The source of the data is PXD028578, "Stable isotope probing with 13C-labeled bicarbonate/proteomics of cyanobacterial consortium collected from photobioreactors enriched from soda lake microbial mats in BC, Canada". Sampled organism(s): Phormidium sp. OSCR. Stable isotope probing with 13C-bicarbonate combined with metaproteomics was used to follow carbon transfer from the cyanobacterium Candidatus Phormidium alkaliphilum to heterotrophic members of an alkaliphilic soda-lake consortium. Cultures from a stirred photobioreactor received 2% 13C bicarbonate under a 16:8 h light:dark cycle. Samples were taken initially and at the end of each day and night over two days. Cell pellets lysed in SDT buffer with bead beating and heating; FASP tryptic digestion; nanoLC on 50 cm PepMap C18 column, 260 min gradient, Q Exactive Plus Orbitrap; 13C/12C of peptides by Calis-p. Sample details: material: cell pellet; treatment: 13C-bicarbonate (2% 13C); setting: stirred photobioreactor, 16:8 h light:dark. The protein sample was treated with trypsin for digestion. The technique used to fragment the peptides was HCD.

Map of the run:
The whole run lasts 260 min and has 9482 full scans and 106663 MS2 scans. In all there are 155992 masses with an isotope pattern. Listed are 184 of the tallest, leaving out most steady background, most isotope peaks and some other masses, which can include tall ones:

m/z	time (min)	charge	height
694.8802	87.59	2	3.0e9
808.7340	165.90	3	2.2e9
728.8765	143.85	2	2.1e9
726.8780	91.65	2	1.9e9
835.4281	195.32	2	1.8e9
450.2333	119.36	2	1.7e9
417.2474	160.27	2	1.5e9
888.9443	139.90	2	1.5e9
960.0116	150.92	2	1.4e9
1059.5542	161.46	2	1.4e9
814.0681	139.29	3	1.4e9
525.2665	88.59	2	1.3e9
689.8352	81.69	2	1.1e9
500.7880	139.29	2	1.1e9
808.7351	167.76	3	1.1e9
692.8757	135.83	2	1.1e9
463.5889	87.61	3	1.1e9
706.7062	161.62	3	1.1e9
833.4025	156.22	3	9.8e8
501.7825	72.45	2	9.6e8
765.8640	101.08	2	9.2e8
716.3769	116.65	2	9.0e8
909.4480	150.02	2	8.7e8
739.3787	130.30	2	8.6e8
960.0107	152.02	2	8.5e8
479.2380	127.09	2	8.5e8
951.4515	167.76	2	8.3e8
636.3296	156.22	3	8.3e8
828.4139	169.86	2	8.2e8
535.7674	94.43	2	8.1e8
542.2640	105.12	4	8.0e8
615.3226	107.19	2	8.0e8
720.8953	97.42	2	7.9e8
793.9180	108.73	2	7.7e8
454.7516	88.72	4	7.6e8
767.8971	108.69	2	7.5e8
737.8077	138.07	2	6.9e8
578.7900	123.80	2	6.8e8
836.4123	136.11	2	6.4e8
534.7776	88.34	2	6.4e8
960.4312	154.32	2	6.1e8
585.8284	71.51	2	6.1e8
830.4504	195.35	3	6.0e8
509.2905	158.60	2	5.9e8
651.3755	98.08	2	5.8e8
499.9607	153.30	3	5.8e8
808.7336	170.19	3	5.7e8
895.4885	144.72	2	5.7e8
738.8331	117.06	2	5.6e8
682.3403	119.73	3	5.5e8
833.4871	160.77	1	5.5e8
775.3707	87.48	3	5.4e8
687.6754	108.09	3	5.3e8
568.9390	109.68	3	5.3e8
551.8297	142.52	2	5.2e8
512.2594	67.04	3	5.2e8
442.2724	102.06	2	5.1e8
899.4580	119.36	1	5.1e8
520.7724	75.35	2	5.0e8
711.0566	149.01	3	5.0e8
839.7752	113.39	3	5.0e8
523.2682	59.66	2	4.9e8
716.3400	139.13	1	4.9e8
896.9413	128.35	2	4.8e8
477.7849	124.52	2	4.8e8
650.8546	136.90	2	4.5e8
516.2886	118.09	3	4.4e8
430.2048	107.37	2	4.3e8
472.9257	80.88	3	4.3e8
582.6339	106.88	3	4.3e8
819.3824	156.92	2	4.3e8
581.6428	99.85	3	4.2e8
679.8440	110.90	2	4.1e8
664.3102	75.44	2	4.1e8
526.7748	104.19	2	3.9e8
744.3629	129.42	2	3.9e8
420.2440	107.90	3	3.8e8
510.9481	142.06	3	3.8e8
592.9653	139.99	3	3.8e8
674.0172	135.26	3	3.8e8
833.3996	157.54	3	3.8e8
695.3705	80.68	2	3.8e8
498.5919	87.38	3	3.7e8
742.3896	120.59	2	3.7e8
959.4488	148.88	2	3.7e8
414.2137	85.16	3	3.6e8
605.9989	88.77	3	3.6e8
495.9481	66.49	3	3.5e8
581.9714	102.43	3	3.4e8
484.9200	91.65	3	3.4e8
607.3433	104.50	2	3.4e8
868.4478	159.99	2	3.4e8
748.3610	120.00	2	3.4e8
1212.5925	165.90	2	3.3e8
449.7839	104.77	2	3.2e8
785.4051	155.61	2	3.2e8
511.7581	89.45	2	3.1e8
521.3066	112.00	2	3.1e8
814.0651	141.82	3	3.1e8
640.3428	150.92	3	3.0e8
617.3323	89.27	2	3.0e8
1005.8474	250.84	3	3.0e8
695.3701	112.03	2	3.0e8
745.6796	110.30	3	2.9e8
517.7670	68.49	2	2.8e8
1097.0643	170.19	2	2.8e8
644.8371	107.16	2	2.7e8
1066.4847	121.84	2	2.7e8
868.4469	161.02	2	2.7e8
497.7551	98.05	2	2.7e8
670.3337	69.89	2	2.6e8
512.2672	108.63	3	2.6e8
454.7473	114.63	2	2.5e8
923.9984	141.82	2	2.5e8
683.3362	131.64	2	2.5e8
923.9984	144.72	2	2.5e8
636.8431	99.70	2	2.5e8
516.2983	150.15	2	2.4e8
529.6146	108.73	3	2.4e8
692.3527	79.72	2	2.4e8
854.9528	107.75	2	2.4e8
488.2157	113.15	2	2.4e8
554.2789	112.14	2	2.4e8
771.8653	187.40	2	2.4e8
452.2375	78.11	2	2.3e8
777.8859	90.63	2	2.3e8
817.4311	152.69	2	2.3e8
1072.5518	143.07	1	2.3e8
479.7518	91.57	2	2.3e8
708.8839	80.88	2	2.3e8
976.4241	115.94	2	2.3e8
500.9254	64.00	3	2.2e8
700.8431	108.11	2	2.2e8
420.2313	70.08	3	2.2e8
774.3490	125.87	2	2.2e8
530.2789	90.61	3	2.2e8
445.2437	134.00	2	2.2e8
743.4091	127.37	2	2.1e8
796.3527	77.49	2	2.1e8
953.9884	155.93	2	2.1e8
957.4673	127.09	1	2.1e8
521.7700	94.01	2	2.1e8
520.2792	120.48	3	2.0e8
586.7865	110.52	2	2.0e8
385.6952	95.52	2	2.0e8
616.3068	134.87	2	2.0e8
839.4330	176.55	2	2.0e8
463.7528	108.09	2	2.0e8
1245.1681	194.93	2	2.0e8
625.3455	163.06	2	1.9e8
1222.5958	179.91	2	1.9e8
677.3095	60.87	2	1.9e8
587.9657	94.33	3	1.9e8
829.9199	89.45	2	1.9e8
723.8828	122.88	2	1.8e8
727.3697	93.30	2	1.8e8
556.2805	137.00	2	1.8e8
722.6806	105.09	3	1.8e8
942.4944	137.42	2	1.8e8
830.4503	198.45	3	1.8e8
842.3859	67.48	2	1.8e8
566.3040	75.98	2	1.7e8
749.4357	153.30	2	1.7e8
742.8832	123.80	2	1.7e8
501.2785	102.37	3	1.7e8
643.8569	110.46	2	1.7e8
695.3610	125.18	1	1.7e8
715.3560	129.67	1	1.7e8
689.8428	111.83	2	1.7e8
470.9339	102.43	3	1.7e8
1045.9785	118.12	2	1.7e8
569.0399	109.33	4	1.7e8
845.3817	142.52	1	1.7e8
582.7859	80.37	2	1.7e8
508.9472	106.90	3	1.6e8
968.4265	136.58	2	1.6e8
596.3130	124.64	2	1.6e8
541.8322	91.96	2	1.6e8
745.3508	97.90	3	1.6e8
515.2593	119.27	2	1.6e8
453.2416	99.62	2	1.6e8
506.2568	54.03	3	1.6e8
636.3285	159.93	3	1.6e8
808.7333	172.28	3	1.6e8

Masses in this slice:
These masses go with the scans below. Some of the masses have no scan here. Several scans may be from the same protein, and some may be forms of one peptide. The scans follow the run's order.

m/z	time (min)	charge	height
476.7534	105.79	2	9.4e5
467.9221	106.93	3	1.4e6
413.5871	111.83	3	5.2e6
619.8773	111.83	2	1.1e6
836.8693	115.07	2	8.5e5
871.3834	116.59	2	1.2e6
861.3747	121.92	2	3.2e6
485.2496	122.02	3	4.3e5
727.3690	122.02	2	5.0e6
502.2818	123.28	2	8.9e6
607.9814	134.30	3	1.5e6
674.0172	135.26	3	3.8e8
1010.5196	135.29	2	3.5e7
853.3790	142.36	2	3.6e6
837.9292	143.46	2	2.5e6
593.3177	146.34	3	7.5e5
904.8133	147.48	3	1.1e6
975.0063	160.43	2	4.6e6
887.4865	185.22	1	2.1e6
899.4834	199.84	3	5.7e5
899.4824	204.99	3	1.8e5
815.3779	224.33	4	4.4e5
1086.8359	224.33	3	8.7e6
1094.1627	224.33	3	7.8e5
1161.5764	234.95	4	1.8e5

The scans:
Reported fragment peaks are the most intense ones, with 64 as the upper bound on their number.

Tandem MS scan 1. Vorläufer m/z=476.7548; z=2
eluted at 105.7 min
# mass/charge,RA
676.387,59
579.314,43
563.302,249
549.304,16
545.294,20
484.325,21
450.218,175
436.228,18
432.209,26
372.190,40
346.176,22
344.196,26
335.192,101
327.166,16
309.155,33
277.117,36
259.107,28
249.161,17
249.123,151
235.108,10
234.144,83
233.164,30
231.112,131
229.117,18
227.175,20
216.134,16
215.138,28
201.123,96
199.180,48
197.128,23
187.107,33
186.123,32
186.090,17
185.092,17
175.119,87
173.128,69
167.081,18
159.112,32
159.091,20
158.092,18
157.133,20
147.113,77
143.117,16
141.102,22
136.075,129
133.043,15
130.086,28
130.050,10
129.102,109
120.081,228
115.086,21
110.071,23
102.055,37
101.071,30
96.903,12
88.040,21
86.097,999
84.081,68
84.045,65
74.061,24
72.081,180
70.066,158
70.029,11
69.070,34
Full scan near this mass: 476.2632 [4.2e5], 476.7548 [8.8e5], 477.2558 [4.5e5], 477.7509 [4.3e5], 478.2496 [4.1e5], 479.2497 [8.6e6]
Peptide: EFILDTSK, firm
Assigned peaks: immonium L/I 86.097, y5 563.302, immonium F 120.081, y4 450.218, a2 249.123, y1-H2O 129.102, y3 335.192, LD-CO internal 201.123, y2 234.144, y1 147.113, immonium K-NH3 84.081, immonium E-H2O 84.045, y6 676.387, IL-CO internal 199.180, b3-H2O 372.190, a1 102.055, b2 277.117, y1-NH3 130.086, b2-H2O 259.107, y4-H2O 432.209, immonium T 74.061, immonium D 88.040, y5-H2O 545.294, IL internal 227.175, LD internal 229.117, y2-H2O 216.134

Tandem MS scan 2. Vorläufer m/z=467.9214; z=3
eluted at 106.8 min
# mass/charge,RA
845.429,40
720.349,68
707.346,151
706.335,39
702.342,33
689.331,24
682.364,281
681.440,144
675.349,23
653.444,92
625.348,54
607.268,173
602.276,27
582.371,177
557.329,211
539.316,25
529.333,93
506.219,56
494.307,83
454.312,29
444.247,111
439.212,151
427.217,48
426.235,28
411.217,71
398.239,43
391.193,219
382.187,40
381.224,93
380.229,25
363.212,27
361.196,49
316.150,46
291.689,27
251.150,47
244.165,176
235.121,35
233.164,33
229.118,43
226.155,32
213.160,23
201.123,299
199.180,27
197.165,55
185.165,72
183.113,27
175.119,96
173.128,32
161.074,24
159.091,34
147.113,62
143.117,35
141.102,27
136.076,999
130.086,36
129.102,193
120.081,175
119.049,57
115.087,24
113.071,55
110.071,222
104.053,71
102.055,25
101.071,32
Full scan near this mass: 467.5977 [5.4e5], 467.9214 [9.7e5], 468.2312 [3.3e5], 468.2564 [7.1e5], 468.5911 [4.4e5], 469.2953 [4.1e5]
Peptide: KVSD(+14.02)LYGMIHPK, fair / K(+14.02)VSDLYGMIHPK, speculative
Same sequence; the site is what is uncertain.
Assigned peaks for the leading candidate: immonium Y 136.076, y6 682.364, immonium H 110.071, b5 557.329, y1-H2O 129.102, y2 244.165, GMIH internal 439.212, b4 444.247, y3 381.224, a5 529.333, y4 494.307, immonium M 104.053, y1 147.113, y5 625.348, b4-NH3 427.217, IH internal 251.150, VSD(+14.02) internal 316.150, y7 845.429, MIH internal 382.187, y1-NH3 130.086, HP internal 235.121, y2-H2O 226.155, b4-H2O 426.235, y3-H2O 363.212, b5-H2O 539.316

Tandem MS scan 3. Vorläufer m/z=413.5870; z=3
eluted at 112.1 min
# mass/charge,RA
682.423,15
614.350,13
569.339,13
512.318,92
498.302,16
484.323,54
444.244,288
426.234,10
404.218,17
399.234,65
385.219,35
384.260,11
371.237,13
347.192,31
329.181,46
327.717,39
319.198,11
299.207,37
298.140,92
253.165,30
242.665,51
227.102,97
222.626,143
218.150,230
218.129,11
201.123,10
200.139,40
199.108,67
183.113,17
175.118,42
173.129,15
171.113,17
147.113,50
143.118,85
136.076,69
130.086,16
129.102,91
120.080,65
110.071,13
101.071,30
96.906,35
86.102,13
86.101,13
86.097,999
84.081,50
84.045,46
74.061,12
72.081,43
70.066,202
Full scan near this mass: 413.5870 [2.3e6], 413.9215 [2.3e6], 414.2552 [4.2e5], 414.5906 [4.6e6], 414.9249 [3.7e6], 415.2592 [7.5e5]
Peptide: LRELLGLPEAK, firm
Assigned peaks: immonium L/I 86.097, y4 444.244, y2 218.150, immonium P 70.066, y4²⁺ 222.626, PE internal 227.102, PEA internal 298.140, b4 512.318, y1-H2O 129.102, LG-CO internal 143.118, PE-CO internal 199.108, b3 399.234, a4 484.323, y1 147.113, immonium K-NH3 84.081, immonium E-H2O 84.045, y3-H2O 329.181, y2-H2O 200.139, y3 347.192, b2-NH3 253.165, LG internal 171.113, y1-NH3 130.086, b6 682.423, a3 371.237, y6 614.350, y1²⁺ 74.061, y2-NH3 201.123, y4-H2O 426.234

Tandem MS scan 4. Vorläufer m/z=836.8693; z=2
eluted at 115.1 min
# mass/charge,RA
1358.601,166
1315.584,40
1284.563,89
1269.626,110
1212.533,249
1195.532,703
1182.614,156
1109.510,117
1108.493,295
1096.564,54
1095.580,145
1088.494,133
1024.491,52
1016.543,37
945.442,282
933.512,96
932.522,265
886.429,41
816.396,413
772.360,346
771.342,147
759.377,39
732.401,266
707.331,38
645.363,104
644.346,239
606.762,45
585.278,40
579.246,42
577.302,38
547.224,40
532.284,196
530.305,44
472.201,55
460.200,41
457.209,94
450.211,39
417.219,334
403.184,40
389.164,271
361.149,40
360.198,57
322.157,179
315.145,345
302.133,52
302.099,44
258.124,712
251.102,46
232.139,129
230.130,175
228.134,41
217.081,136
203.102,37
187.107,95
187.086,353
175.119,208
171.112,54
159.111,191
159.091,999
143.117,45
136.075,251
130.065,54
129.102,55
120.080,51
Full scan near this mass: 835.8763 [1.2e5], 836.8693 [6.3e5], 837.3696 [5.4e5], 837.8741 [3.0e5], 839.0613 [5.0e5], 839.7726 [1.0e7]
Peptide: GAWYSYEGDNIGQGR, firm
Assigned peaks: immonium W 159.091, AW internal 258.124, y11 1195.532, y8 816.396, b3 315.145, y4 417.219, y10 1108.493, y9 945.442, immonium Y 136.075, y6 644.346, y1 175.119, AW-CO internal 230.130, y12 1358.601, y2 232.139, y3 360.198, IG internal 171.112, YS internal 251.102, IG-CO internal 143.117, EGD internal 302.099, y5 530.305, NI internal 228.134, b4-H2O 460.200, b5-H2O 547.224, y7 759.377

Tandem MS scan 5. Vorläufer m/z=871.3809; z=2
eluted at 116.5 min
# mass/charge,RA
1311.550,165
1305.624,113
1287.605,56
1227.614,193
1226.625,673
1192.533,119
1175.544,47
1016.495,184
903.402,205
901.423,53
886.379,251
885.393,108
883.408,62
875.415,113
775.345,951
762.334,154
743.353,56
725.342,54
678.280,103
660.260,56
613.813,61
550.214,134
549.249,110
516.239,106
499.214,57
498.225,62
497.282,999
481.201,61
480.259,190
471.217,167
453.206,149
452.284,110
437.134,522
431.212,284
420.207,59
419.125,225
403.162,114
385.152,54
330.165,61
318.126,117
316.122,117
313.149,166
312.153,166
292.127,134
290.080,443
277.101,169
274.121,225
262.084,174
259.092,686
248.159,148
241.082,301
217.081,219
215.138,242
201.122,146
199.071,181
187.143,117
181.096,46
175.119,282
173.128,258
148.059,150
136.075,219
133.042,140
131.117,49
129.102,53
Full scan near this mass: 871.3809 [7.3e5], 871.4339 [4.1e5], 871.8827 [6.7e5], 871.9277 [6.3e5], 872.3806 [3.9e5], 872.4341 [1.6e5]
Peptide: ITDTPSQGTYQLC(+57.02)EE, firm
Assigned peaks: y2-H2O 259.092, y3 437.134, b4 431.212, b2 215.138, y3-H2O 419.125, immonium Y 136.075, y2 277.101, PSQGT internal 471.217, b3-H2O 312.153, PSQ internal 313.149, y11 1311.550, y1 148.059, immonium C(cam) 133.042, y4 550.214, b11 1192.533, TDT internal 318.126, a2 187.143, LC(+57.02)E internal 403.162, b12 1305.624, y5 678.280, b9-H2O 883.408, b3 330.165, b12-H2O 1287.605, y5-H2O 660.260, b7 743.353, LC(+57.02)E-H2O internal 385.152, b7-H2O 725.342, b9 901.423

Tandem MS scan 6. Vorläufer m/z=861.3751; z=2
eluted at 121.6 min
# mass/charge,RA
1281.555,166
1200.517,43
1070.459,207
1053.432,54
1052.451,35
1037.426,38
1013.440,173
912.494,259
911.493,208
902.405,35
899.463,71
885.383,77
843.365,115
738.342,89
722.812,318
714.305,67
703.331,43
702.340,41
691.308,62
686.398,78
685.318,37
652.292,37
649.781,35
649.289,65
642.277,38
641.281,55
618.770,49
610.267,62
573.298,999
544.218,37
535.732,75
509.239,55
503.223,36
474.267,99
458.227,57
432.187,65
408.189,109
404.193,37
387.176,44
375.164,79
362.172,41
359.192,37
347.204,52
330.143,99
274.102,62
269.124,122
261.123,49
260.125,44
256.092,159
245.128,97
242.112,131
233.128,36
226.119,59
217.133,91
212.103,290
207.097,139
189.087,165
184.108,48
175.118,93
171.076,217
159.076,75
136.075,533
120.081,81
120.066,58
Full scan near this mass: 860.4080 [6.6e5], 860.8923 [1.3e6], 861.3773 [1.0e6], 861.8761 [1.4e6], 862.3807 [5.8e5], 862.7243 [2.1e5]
Peptide: FPYTTQM(+15.99)QGPNYAST, firm
Assigned peaks: immonium Y 136.075, b9 1070.459, b8 1013.440, b11 1281.555, y2-H2O 189.087, y2 207.097, GPN internal 269.124, b3 408.189, b2 245.128, a2 217.133, b6 738.342, immonium F 120.081, PNY internal 375.164, b7 885.383, GPNY internal 432.187, y7-H2O 691.308, y1 120.066, b4 509.239, b9-NH3 1053.432, y3-H2O 260.125, PYT internal 362.172, y6 652.292, b9-H2O 1052.451

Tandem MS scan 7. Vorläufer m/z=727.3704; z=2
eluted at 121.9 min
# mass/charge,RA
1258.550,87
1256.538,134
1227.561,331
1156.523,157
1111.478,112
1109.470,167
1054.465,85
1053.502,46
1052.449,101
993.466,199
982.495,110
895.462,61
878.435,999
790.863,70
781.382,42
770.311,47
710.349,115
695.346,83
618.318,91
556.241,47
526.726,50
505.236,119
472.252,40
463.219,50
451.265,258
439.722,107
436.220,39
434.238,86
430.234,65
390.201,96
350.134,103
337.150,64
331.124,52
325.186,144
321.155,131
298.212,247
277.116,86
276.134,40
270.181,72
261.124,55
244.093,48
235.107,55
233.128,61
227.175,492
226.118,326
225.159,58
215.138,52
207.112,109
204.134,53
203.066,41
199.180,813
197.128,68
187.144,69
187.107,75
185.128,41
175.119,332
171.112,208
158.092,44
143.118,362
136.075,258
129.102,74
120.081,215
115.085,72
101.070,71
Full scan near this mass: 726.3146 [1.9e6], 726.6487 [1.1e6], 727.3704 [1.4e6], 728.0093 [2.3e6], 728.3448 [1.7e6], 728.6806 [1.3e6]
Peptide: LIAYDPYISNER, firm
Assigned peaks: y7 878.435, a2 199.180, b2 227.175, y1 175.119, y10 1227.561, immonium Y 136.075, b3 298.212, y8 993.466, y9 1156.523, y4 505.236, AY-CO internal 207.112, y7²⁺ 439.722, AYD internal 350.134, y5 618.318, PY-CO internal 233.128, PY internal 261.124, AY internal 235.107, SNE internal 331.124, IAYD internal 463.219, NE internal 244.093, y1-NH3 158.092, y6 781.382, IA internal 185.128

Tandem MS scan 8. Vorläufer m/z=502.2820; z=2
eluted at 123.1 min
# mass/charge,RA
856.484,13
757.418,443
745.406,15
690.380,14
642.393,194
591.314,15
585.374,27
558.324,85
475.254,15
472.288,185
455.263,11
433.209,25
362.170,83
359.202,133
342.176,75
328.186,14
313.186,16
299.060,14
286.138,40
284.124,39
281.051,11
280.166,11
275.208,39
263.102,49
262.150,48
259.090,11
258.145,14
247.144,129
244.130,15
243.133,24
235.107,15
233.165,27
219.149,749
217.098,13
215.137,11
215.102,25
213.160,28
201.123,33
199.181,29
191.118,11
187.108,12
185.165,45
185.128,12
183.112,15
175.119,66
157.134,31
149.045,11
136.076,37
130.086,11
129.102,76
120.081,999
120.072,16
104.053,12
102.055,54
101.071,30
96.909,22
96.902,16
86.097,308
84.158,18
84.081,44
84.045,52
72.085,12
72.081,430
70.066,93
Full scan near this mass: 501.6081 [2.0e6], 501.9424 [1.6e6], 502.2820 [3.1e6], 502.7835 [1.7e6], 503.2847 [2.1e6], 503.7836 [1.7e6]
Peptide: FVDGILPSR, firm
Assigned peaks: immonium F 120.081, a2 219.149, y7 757.418, immonium V 72.081, immonium L/I 86.097, y6 642.393, y4 472.288, y3 359.202, b2 247.144, immonium P 70.066, b3 362.170, y3-NH3 342.176, y1 175.119, y2 262.150, DGI internal 286.138, y5 585.374, VD internal 215.102, y6-NH3²⁺ 313.186, y8 856.484, VD-CO internal 187.108, y4-NH3 455.263

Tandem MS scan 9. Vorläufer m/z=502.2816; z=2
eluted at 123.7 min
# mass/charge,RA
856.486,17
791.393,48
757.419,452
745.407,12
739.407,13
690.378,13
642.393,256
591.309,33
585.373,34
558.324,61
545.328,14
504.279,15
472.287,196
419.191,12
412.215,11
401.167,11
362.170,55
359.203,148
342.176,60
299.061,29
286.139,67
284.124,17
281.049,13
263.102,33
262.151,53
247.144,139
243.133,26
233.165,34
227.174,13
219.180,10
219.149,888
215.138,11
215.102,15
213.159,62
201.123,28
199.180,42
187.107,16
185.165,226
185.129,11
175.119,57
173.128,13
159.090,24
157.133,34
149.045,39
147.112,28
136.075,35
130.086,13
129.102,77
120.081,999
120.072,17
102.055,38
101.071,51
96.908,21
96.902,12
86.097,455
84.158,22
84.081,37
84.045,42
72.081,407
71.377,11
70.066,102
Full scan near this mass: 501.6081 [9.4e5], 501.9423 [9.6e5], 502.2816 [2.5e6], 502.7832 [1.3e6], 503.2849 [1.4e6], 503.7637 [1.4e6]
Same precursor as scan 8. The peaks in common include scan 8's y1, y2, y3, y4, y5, y6, y7 and y8.
Peptide: FVDGILPSR, firm
Assigned peaks: immonium F 120.081, a2 219.149, immonium L/I 86.097, y7 757.419, immonium V 72.081, y6 642.393, y4 472.287, y3 359.203, b2 247.144, immonium P 70.066, DGI internal 286.139, y3-NH3 342.176, y1 175.119, b3 362.170, y2 262.151, IL-CO internal 199.180, y5 585.373, y8 856.486, VD-CO internal 187.107, VD internal 215.102, y7-H2O 739.407, IL internal 227.174, b4 419.191

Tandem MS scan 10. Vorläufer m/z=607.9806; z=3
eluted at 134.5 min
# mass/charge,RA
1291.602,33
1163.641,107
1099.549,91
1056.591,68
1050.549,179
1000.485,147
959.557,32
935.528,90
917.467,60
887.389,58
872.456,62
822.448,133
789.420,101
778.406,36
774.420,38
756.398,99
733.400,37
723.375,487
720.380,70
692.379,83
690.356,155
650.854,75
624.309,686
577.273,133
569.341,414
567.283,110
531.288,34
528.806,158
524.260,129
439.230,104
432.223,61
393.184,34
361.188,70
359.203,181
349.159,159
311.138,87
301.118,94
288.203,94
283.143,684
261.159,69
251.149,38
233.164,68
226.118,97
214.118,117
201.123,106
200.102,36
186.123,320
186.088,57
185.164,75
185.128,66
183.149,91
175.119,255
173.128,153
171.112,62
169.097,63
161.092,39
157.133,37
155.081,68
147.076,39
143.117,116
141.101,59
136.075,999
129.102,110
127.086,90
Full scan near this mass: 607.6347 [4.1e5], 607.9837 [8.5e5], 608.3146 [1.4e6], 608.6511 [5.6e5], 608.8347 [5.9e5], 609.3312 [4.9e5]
Peptide: FYPNHLDLVVGQTYR, firm
Assigned peaks: immonium Y 136.075, y5 624.309, a2 283.143, y6 723.375, y1 175.119, y9 1050.549, PNH internal 349.159, PNHLDL internal 690.356, b8 1000.485, y7 822.448, PNHLD internal 577.273, y4 567.283, y10 1163.641, y3 439.230, y13²⁺ 756.398, b9 1099.549, y8 935.528, b2 311.138, y11²⁺ 650.854, b7 887.389, GQ internal 186.088, HL internal 251.149

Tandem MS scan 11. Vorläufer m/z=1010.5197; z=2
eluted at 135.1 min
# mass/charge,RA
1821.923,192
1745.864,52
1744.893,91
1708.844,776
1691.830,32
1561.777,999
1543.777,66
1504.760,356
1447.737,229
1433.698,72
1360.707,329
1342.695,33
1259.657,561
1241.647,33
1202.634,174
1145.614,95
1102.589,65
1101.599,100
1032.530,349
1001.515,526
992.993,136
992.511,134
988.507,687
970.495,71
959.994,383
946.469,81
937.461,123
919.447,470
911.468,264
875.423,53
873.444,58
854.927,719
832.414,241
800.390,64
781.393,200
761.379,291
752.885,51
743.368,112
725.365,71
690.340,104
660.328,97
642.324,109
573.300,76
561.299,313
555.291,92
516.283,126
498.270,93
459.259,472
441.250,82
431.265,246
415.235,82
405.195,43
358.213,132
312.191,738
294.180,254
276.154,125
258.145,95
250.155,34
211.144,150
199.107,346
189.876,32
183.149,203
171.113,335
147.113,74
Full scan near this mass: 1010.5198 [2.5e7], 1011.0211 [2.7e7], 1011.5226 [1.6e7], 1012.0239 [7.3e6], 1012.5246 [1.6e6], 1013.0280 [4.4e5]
Peptide: TPIFGGSTGGLLSAAEREEK, firm
Assigned peaks: y16 1561.777, y17 1708.844, b3 312.191, y17²⁺ 854.927, b11 988.507, b14 1259.657, parent-H2O²⁺ 1001.515, b4 459.259, y8 919.447, y19²⁺ 959.994, y15 1504.760, y9 1032.530, b2 199.107, a2 171.113, y13 1360.707, y4 561.299, b8 761.379, y18²⁺ 911.468, b3-H2O 294.180, a4 431.265, y7 832.414, y14 1447.737, PI-CO internal 183.149, y16²⁺ 781.393, y18 1821.923, y11 1202.634, PI internal 211.144, PIF internal 358.213, b5 516.283, y2 276.154, b19²⁺ 937.461, b8-H2O 743.368, b7-H2O 642.324, y5 690.340, b12 1101.599, b7 660.328, y10 1145.614, y2-H2O 258.145, b5-H2O 498.270, b6-H2O 555.291, b18 1744.893, PIFG internal 415.235, b4-H2O 441.250, b6 573.300, y1 147.113, b11-H2O 970.495, y16-H2O 1543.777, b9-H2O 800.390, b10 875.423, y15²⁺ 752.885, y3 405.195, b14-H2O 1241.647, y13-H2O 1342.695, y17-NH3 1691.830

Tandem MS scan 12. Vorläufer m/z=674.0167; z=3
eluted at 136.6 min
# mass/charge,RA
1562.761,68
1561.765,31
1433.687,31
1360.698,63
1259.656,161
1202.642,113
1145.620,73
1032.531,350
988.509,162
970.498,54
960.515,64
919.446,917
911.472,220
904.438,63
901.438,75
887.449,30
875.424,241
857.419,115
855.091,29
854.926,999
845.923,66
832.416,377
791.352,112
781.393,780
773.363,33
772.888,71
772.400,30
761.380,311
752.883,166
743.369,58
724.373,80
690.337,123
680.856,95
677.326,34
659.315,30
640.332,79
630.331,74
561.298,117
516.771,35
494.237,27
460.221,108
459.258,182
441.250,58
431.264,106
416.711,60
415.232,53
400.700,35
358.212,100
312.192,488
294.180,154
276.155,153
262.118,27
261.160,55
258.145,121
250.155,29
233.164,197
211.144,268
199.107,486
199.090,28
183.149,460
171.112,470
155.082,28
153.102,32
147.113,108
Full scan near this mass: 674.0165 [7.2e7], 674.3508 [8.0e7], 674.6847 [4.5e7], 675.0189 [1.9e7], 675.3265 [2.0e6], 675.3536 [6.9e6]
Same neutral mass as scan 11, at another charge. The peaks in common include that scan's y10, y11, y13, y15²⁺, y16, y16²⁺, y17²⁺ and y18²⁺.
Peptide: TPIFGGSTGGLLSAAEREEK, firm
Assigned peaks: y17²⁺ 854.926, y8 919.446, y16²⁺ 781.393, b3 312.192, b2 199.107, a2 171.112, PI-CO internal 183.149, y7 832.416, y9 1032.531, b8 761.380, PI internal 211.144, b10 875.424, y18²⁺ 911.472, IF-CO internal 233.164, b4 459.258, y15²⁺ 752.883, b11 988.509, b14 1259.656, b3-H2O 294.180, y2 276.155, y5 690.337, y2-H2O 258.145, y4 561.298, b10-H2O 857.419, y11 1202.642, y1 147.113, y8²⁺ 460.221, a4 431.264, PIF internal 358.212, y13²⁺ 680.856, y14²⁺ 724.373, y19³⁺ 640.332, y8-H2O 901.438, y12²⁺ 630.331, y10 1145.620, y16-NH3²⁺ 772.888, y17-H2O²⁺ 845.923, a11 960.515, y13 1360.698, y7²⁺ 416.711, b4-H2O 441.250, b8-H2O 743.369, IF internal 261.160, b11-H2O 970.498, PIFG internal 415.232, y9²⁺ 516.771, y16 1561.765, FGG internal 262.118

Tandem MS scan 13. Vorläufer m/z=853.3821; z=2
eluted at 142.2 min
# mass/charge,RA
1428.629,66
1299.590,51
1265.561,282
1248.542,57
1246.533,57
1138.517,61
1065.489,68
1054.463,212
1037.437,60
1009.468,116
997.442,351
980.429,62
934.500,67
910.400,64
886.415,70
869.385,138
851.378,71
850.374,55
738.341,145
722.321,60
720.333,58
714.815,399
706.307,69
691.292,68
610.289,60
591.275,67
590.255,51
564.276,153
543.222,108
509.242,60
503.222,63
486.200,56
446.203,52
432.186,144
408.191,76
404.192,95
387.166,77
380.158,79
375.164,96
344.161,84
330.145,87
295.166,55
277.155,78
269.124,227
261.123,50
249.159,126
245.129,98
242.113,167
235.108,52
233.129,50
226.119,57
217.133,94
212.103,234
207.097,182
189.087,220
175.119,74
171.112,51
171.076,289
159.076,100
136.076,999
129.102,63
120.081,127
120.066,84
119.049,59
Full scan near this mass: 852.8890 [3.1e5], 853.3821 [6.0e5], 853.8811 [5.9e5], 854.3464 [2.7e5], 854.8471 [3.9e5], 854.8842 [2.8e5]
Compared with scan 6, this peptide measures about 15.99 Da lighter. Recurring here: scan 6's b2, b3, b4, b6, y1 and y2. Shifted by that mass: that scan's b7 to 869.385, b8 to 997.442, b9 to 1054.463, b11 to 1265.561.
Peptide: FPYTTQMQGPNYAST, firm
Assigned peaks: immonium Y 136.076, b8 997.442, b11 1265.561, PN internal 212.103, GPN internal 269.124, y2-H2O 189.087, b9 1054.463, y2 207.097, b6 738.341, GPNY internal 432.186, b7 869.385, immonium F 120.081, AS internal 159.076, b2 245.129, PNY internal 375.164, a2 217.133, y1 120.066, b3 408.191, b7-H2O 851.378, PYTTQ internal 591.275, b12 1428.629, b8-NH3 980.429, PYTTQM internal 722.321, b4 509.242, b9-NH3 1037.437, b5 610.289, b6-H2O 720.333, b11-NH3 1248.542, YA internal 235.108, PNYA internal 446.203, PY internal 261.123, PY-CO internal 233.129

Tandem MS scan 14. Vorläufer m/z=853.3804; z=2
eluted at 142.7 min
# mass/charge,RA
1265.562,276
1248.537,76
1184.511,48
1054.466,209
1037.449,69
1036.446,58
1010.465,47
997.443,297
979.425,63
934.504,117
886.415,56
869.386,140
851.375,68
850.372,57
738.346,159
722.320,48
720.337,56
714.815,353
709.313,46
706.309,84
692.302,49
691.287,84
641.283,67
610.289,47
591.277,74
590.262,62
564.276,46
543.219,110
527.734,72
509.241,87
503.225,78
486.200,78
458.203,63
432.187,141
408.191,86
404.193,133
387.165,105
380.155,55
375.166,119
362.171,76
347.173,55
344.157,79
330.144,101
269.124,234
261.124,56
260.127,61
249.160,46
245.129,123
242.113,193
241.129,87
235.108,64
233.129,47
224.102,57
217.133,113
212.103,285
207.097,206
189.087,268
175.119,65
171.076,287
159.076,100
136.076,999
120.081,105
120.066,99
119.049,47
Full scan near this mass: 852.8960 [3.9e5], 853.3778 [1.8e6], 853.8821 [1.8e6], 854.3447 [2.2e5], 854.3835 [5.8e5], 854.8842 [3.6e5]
The same precursor as scan 13. The peaks in common include scan 13's b5, b6, b7, b8, b9, b11, y1 and y2.
Peptide: FPYTTQMQGPNYAST, firm
Assigned peaks: immonium Y 136.076, b8 997.443, PN internal 212.103, b11 1265.562, y2-H2O 189.087, GPN internal 269.124, b9 1054.466, y2 207.097, b6 738.346, GPNY internal 432.187, b7 869.386, b2 245.129, PNY internal 375.166, a2 217.133, immonium F 120.081, AS internal 159.076, y1 120.066, b4 509.241, b3 408.191, PYT internal 362.171, b11-NH3 1248.537, PYTTQ internal 591.277, b9-NH3 1037.449, b7-H2O 851.375, YA internal 235.108, b8-H2O 979.425, y3-H2O 260.127, b9-H2O 1036.446, b6-H2O 720.337, PY internal 261.124, PYTTQM internal 722.320, PY-CO internal 233.129, b5 610.289, y7 709.313

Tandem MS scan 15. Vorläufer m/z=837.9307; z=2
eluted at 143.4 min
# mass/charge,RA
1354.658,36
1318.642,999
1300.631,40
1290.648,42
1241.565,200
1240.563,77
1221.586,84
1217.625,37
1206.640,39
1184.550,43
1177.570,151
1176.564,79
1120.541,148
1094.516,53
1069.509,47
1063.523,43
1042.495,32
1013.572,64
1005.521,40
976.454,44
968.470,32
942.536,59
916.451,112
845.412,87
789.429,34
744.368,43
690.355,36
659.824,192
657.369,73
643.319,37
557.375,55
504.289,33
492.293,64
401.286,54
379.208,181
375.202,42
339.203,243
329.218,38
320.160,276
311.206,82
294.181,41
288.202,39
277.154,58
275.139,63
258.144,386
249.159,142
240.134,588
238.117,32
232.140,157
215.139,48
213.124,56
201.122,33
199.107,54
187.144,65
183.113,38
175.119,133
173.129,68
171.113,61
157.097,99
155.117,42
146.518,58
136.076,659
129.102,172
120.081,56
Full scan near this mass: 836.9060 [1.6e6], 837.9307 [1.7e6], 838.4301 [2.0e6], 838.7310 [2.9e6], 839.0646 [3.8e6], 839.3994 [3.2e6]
Peptide: GVTVPTGFATTAYAYR, firm
Assigned peaks: y12 1318.642, immonium Y 136.076, b3-H2O 240.134, b3 258.144, FAT internal 320.160, b4-H2O 339.203, y12²⁺ 659.824, a2 129.102, y10 1120.541, y1 175.119, y8 916.451, b2 157.097, y7 845.412, y11 1221.586, VT-CO internal 173.129, PT-CO internal 171.113, immonium F 120.081, PT internal 199.107, y9 1063.523, y6 744.368, y12-H2O 1300.631, VT-H2O internal 183.113, y5 643.319, VT internal 201.122

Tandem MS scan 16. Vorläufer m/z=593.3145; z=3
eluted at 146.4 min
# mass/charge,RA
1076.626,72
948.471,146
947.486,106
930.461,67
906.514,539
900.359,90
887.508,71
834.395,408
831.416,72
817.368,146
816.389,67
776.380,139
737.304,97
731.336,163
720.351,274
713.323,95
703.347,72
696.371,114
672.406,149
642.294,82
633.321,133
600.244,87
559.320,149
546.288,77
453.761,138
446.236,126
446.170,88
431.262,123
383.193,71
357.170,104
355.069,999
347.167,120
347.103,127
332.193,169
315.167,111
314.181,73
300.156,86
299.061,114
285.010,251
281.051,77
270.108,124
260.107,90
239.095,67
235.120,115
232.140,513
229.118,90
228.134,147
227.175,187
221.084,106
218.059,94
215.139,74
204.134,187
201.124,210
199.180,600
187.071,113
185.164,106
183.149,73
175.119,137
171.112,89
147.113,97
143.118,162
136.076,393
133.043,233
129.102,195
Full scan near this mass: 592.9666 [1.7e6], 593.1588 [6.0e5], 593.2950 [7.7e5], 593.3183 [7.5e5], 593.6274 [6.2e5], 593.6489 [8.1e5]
Peptide: LLC(+57.02)GEEGLPHLIVDGR, firm
Assigned peaks: a2 199.180, y8 906.514, y2 232.140, immonium C(cam) 133.043, b2 227.175, y5 559.320, y6 672.406, y14²⁺ 776.380, y8²⁺ 453.761, y1 175.119, C(+57.02)GE internal 347.103, y4 446.236, y3 347.167, y13²⁺ 696.371, EGL internal 300.156, y10 1076.626

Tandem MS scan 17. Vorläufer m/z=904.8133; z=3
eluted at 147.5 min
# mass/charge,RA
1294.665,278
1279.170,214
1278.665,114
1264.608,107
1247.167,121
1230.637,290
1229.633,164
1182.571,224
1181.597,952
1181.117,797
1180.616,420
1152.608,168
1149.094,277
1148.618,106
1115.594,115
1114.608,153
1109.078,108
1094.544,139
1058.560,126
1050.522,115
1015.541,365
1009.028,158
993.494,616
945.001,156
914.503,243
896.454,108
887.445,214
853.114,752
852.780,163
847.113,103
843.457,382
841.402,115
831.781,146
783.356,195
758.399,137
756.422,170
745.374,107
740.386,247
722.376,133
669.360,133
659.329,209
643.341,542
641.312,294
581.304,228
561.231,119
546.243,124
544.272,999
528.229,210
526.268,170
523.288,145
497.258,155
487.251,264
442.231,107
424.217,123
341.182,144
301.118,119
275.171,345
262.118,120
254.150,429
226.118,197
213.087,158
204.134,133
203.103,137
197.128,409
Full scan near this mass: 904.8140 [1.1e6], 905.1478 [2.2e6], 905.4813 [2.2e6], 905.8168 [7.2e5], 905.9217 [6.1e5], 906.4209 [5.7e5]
Peptide: GVPVGSTVQAIQAM(+15.99)KDVTASLVGPDAGK, firm
Assigned peaks: y6 544.272, y24²⁺ 13C 1181.117, y7 643.341, b3 254.150, y24²⁺ 1180.616, y9 843.457, y11 1015.541, y3 275.171, y5 487.251, y26²⁺ 13C 1279.170, y8 756.422, y13 1229.633, y26³⁺ 852.780, y12 1114.608, PVGS internal 341.182, y2 204.134, y26²⁺ 1278.665, PVGST internal 442.231, y24-CH4SO²⁺ 1148.618

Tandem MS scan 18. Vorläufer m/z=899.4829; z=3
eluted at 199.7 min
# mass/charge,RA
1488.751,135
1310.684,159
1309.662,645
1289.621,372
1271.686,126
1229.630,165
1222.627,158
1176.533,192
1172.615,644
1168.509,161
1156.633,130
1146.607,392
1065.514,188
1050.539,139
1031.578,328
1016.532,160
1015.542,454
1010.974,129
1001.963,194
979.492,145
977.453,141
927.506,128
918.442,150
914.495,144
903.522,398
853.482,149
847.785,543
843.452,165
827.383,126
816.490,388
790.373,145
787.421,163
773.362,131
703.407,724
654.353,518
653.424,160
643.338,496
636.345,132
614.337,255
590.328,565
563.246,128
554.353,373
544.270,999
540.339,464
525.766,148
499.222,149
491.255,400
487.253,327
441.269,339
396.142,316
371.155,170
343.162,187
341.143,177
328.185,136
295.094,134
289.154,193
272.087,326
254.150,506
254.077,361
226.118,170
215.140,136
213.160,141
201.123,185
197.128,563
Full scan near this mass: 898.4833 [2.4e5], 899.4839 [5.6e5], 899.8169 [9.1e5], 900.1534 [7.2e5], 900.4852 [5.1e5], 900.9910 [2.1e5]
Relative to scan 17, this peptide measures about 15.99 Da lighter. Recurring here: that scan's b3, y5, y6, y7, y9, y11 and y13. Shifted by that mass, divided by the ion's charge: that scan's y24²⁺ to 1172.615.
Peptide: GVPVGSTVQAIQAMKDVTASLVGPDAGK, good
Assigned peaks: y6 544.270, y24²⁺ 1172.615, b3 254.150, y7 643.338, y11 1015.542, y5 487.253, GPDA internal 341.143, y9 843.452, y13 1229.630, y10 914.495, y15 1488.751, b19²⁺ 927.506

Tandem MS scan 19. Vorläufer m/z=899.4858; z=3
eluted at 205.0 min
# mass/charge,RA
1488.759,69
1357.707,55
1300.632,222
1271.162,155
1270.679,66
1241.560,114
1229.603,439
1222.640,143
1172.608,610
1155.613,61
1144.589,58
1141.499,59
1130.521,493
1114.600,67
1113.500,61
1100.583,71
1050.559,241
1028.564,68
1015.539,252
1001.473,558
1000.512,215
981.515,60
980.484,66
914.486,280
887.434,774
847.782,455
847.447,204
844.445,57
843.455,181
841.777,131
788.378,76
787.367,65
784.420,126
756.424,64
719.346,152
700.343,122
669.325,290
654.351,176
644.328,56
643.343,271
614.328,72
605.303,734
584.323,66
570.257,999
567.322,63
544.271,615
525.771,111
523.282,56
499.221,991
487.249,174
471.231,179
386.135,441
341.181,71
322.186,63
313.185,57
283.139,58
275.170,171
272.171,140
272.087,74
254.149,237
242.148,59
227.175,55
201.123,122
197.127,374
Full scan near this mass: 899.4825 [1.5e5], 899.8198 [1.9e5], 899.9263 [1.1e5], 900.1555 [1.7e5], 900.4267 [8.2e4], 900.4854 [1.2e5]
Same precursor as scan 18, but 5 min later. Recurring here: scan 18's y5, y6, y7, y9, y10, y11, y15 and y24²⁺.
Peptide: GVPVGSTVQAIQAMKDVTASLVGPDAGK, good
Assigned peaks: y6 544.271, y24²⁺ 1172.608, y26³⁺ 13C 847.782, y10 914.486, y7 643.343, y11 1015.539, b3 254.149, y20²⁺ 1000.512, y26³⁺ 847.447, y9 843.455, y5 487.249, y3 275.170, y22²⁺ 1100.583, PVGS internal 341.181, y15 1488.759, y12 1114.600, y26²⁺ 1270.679, y8 756.424, y17²⁺ 844.445, QAI internal 313.185

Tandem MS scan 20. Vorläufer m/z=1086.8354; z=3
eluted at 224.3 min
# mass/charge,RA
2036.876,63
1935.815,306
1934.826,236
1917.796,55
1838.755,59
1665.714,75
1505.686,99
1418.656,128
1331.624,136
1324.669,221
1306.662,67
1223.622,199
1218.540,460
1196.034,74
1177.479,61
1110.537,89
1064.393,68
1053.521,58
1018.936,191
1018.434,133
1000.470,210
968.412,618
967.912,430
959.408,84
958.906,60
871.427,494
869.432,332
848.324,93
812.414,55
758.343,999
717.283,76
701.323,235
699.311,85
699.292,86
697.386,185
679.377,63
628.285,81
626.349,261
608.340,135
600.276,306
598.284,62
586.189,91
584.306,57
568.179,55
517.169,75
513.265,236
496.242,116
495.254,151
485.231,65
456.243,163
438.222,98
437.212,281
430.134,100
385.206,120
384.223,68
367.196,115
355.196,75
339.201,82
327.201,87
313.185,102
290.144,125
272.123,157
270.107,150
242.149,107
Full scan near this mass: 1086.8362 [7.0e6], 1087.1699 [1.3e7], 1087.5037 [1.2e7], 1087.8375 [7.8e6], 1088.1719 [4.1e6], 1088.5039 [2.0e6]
Peptide: EAALQIAGDPSGITPGDC(+57.02)SSLMSEIGTYFDR, firm
Assigned peaks: y6 758.343, y17²⁺ 13C 968.412, y7 871.427, y10 1218.540, y17²⁺ 967.912, b9 869.432, y17 13C 1935.815, y4 600.276, y3 437.212, b6 626.349, b5 513.265, y17 1934.826, y5 701.323, b14 1324.669, y8 1000.470, b13 1223.622, y18²⁺ 13C 1018.936, b7 697.386, PSGIT internal 456.243, b3 272.123, b5-H2O 495.254, GDP internal 270.107, y11 1331.624, b6-H2O 608.340, y18²⁺ 1018.434, y12 1418.656, y2 290.144, b4 385.206, b5-NH3 496.242, b4-H2O 367.196, LQ internal 242.149, ALQ internal 313.185, y13 1505.686, b12 1110.537, y17-NH3²⁺ 959.408, PGDC(+57.02)S internal 517.169, y14 1665.714, PSGI internal 355.196, AALQ internal 384.223, b14-H2O 1306.662, b7-H2O 679.377, y17-H2O²⁺ 958.906, b11 1053.521, y17-NH3 1917.796

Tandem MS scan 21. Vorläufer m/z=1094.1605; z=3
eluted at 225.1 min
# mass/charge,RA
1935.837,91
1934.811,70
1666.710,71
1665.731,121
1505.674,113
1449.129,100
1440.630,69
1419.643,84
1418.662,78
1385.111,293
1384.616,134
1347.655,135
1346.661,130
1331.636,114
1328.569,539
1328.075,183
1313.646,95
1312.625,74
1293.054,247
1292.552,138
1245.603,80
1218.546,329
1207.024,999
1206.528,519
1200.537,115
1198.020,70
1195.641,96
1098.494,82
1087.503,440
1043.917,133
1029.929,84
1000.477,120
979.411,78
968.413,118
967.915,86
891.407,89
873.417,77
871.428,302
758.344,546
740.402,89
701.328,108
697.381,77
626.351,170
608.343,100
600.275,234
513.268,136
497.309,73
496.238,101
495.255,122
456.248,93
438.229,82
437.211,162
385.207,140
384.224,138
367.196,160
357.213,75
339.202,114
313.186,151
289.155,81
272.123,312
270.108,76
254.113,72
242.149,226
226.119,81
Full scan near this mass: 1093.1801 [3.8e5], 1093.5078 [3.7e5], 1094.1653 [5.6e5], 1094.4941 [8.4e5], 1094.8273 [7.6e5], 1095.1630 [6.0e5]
Compared with scan 20, the neutral mass is about 21.98 Da heavier. Shared peaks include scan 20's y8, y10, y11, y12, y13, y14, y17 and y17²⁺. Shifted by that mass: that scan's b9 to 891.407, b13 to 1245.603, b14 to 1346.661.
Peptide: EAALQIAGDPSGITPGDC(+57.02)SSLMSEIGTYFDR with a sodium ion in place of a proton (+21.982 Da) (unlocalised), good
Assigned peaks: y6 758.344, y25²⁺ 13C 1328.569, y9 1087.503, y10 1218.546, b3 272.123, y7 871.428, y26²⁺ 13C 1385.111, y24²⁺ 13C 1293.054, y4 600.275, LQ internal 242.149, y25²⁺ 1328.075, b6 626.351, y3 437.211, b4-H2O 367.196, ALQ internal 313.186, b4 385.207, y24²⁺ 1292.552, AALQ internal 384.224, b5 513.268, b14 13C 1347.655, y26²⁺ 1384.616, b14 1346.661, b5-H2O 495.255, y14 1665.731, y8 1000.477, y17²⁺ 13C 968.413, y10-H2O 1200.537, y11 1331.636, y13 1505.674, y5 701.328, b5-NH3 496.238, b6-H2O 608.343, PSGIT internal 456.248, b9 891.407, y17²⁺ 967.915, b13 1245.603, y12 1418.662, b7 697.381, b9-H2O 873.417, PGD internal 270.108, a4 357.213, b3-H2O 254.113, y17 1934.811

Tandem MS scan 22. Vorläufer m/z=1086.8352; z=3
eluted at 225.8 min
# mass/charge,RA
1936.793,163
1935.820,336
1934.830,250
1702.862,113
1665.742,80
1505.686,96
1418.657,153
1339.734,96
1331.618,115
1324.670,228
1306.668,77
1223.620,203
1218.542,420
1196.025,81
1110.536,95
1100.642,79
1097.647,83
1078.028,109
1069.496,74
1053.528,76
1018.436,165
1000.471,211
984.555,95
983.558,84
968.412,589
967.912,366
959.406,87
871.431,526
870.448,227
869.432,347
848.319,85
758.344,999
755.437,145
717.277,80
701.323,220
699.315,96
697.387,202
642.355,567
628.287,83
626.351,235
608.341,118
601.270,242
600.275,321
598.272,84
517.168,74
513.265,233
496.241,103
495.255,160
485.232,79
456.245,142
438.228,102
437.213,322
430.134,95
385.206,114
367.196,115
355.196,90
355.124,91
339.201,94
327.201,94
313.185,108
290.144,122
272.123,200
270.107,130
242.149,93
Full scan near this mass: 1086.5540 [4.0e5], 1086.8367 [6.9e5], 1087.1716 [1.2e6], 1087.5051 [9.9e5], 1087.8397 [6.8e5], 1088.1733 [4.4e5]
Same precursor as scan 20, but 2 min later. Shared peaks include scan 20's y8, y10, y11, y12, y13, y17, y17²⁺ and y18²⁺.
Peptide: EAALQIAGDPSGITPGDC(+57.02)SSLMSEIGTYFDR, firm
Assigned peaks: y6 758.344, y17²⁺ 13C 968.412, y7 871.431, y10 1218.542, y17²⁺ 967.912, b9 869.432, y17 13C 1935.820, y3 437.213, y4 600.275, y17 1934.830, b6 626.351, b5 513.265, b14 1324.670, y5 701.323, y8 1000.471, b13 1223.620, b7 697.387, b3 272.123, y18²⁺ 1018.436, b5-H2O 495.255, y12 1418.657, PSGIT internal 456.245, GDP internal 270.107, y2 290.144, b6-H2O 608.341, b4-H2O 367.196, y11 1331.618, b4 385.206, ALQ internal 313.185, b5-NH3 496.241, y13 1505.686, PGDC(+57.02) internal 430.134, b12 1110.536, LQ internal 242.149, PSGI internal 355.196, y17-NH3²⁺ 959.406, b14-H2O 1306.668, y9-H2O 1069.496, PGDC(+57.02)S internal 517.168

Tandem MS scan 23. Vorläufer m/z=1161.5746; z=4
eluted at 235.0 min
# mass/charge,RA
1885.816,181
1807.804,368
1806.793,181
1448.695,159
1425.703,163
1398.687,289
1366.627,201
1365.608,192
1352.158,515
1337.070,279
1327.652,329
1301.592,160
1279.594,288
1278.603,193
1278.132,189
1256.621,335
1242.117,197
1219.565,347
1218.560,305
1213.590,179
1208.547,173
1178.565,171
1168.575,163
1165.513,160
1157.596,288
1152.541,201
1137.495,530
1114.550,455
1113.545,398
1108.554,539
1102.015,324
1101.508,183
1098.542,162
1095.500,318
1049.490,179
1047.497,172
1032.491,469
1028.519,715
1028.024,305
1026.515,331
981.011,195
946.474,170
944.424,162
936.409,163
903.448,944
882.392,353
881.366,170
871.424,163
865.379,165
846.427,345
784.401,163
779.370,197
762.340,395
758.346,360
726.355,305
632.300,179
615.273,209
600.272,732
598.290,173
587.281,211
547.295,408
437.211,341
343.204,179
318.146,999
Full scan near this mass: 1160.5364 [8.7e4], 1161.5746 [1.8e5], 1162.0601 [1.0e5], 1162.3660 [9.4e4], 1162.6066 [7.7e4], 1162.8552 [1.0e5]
Peptide: not identified

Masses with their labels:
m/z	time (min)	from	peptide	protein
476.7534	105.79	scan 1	EFILDTSK	-
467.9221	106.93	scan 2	KVSD(+14.02)LYGMIHPK (site uncertain)	-
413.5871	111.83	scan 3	LRELLGLPEAK	-
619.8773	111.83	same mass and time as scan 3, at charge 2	LRELLGLPEAK	-
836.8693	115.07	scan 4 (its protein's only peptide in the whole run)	GAWYSYEGDNIGQGR	recA (rests on one peptide)
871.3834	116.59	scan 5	ITDTPSQGTYQLC(+57.02)EE	-
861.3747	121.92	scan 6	FPYTTQM(+15.99)QGPNYAST	-
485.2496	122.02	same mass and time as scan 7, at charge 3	LIAYDPYISNER	-
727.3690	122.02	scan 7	LIAYDPYISNER	-
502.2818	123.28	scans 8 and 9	FVDGILPSR	-
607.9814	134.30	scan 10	FYPNHLDLVVGQTYR	-
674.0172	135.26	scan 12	TPIFGGSTGGLLSAAEREEK	-
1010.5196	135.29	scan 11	TPIFGGSTGGLLSAAEREEK	-
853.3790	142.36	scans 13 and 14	FPYTTQMQGPNYAST	-
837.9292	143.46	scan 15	GVTVPTGFATTAYAYR	-
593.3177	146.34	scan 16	LLC(+57.02)GEEGLPHLIVDGR	-
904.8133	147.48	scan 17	GVPVGSTVQAIQAM(+15.99)KDVTASLVGPDAGK	-
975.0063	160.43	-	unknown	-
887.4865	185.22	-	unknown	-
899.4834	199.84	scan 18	GVPVGSTVQAIQAMKDVTASLVGPDAGK	-
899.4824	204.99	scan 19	GVPVGSTVQAIQAMKDVTASLVGPDAGK	-
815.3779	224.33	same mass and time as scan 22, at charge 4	EAALQIAGDPSGITPGDC(+57.02)SSLMSEIGTYFDR	-
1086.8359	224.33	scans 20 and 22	EAALQIAGDPSGITPGDC(+57.02)SSLMSEIGTYFDR	-
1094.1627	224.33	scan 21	EAALQIAGDPSGITPGDC(+57.02)SSLMSEIGTYFDR + a sodium ion in place of a proton (+21.982 Da) (site open)	-
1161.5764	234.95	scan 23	unknown	-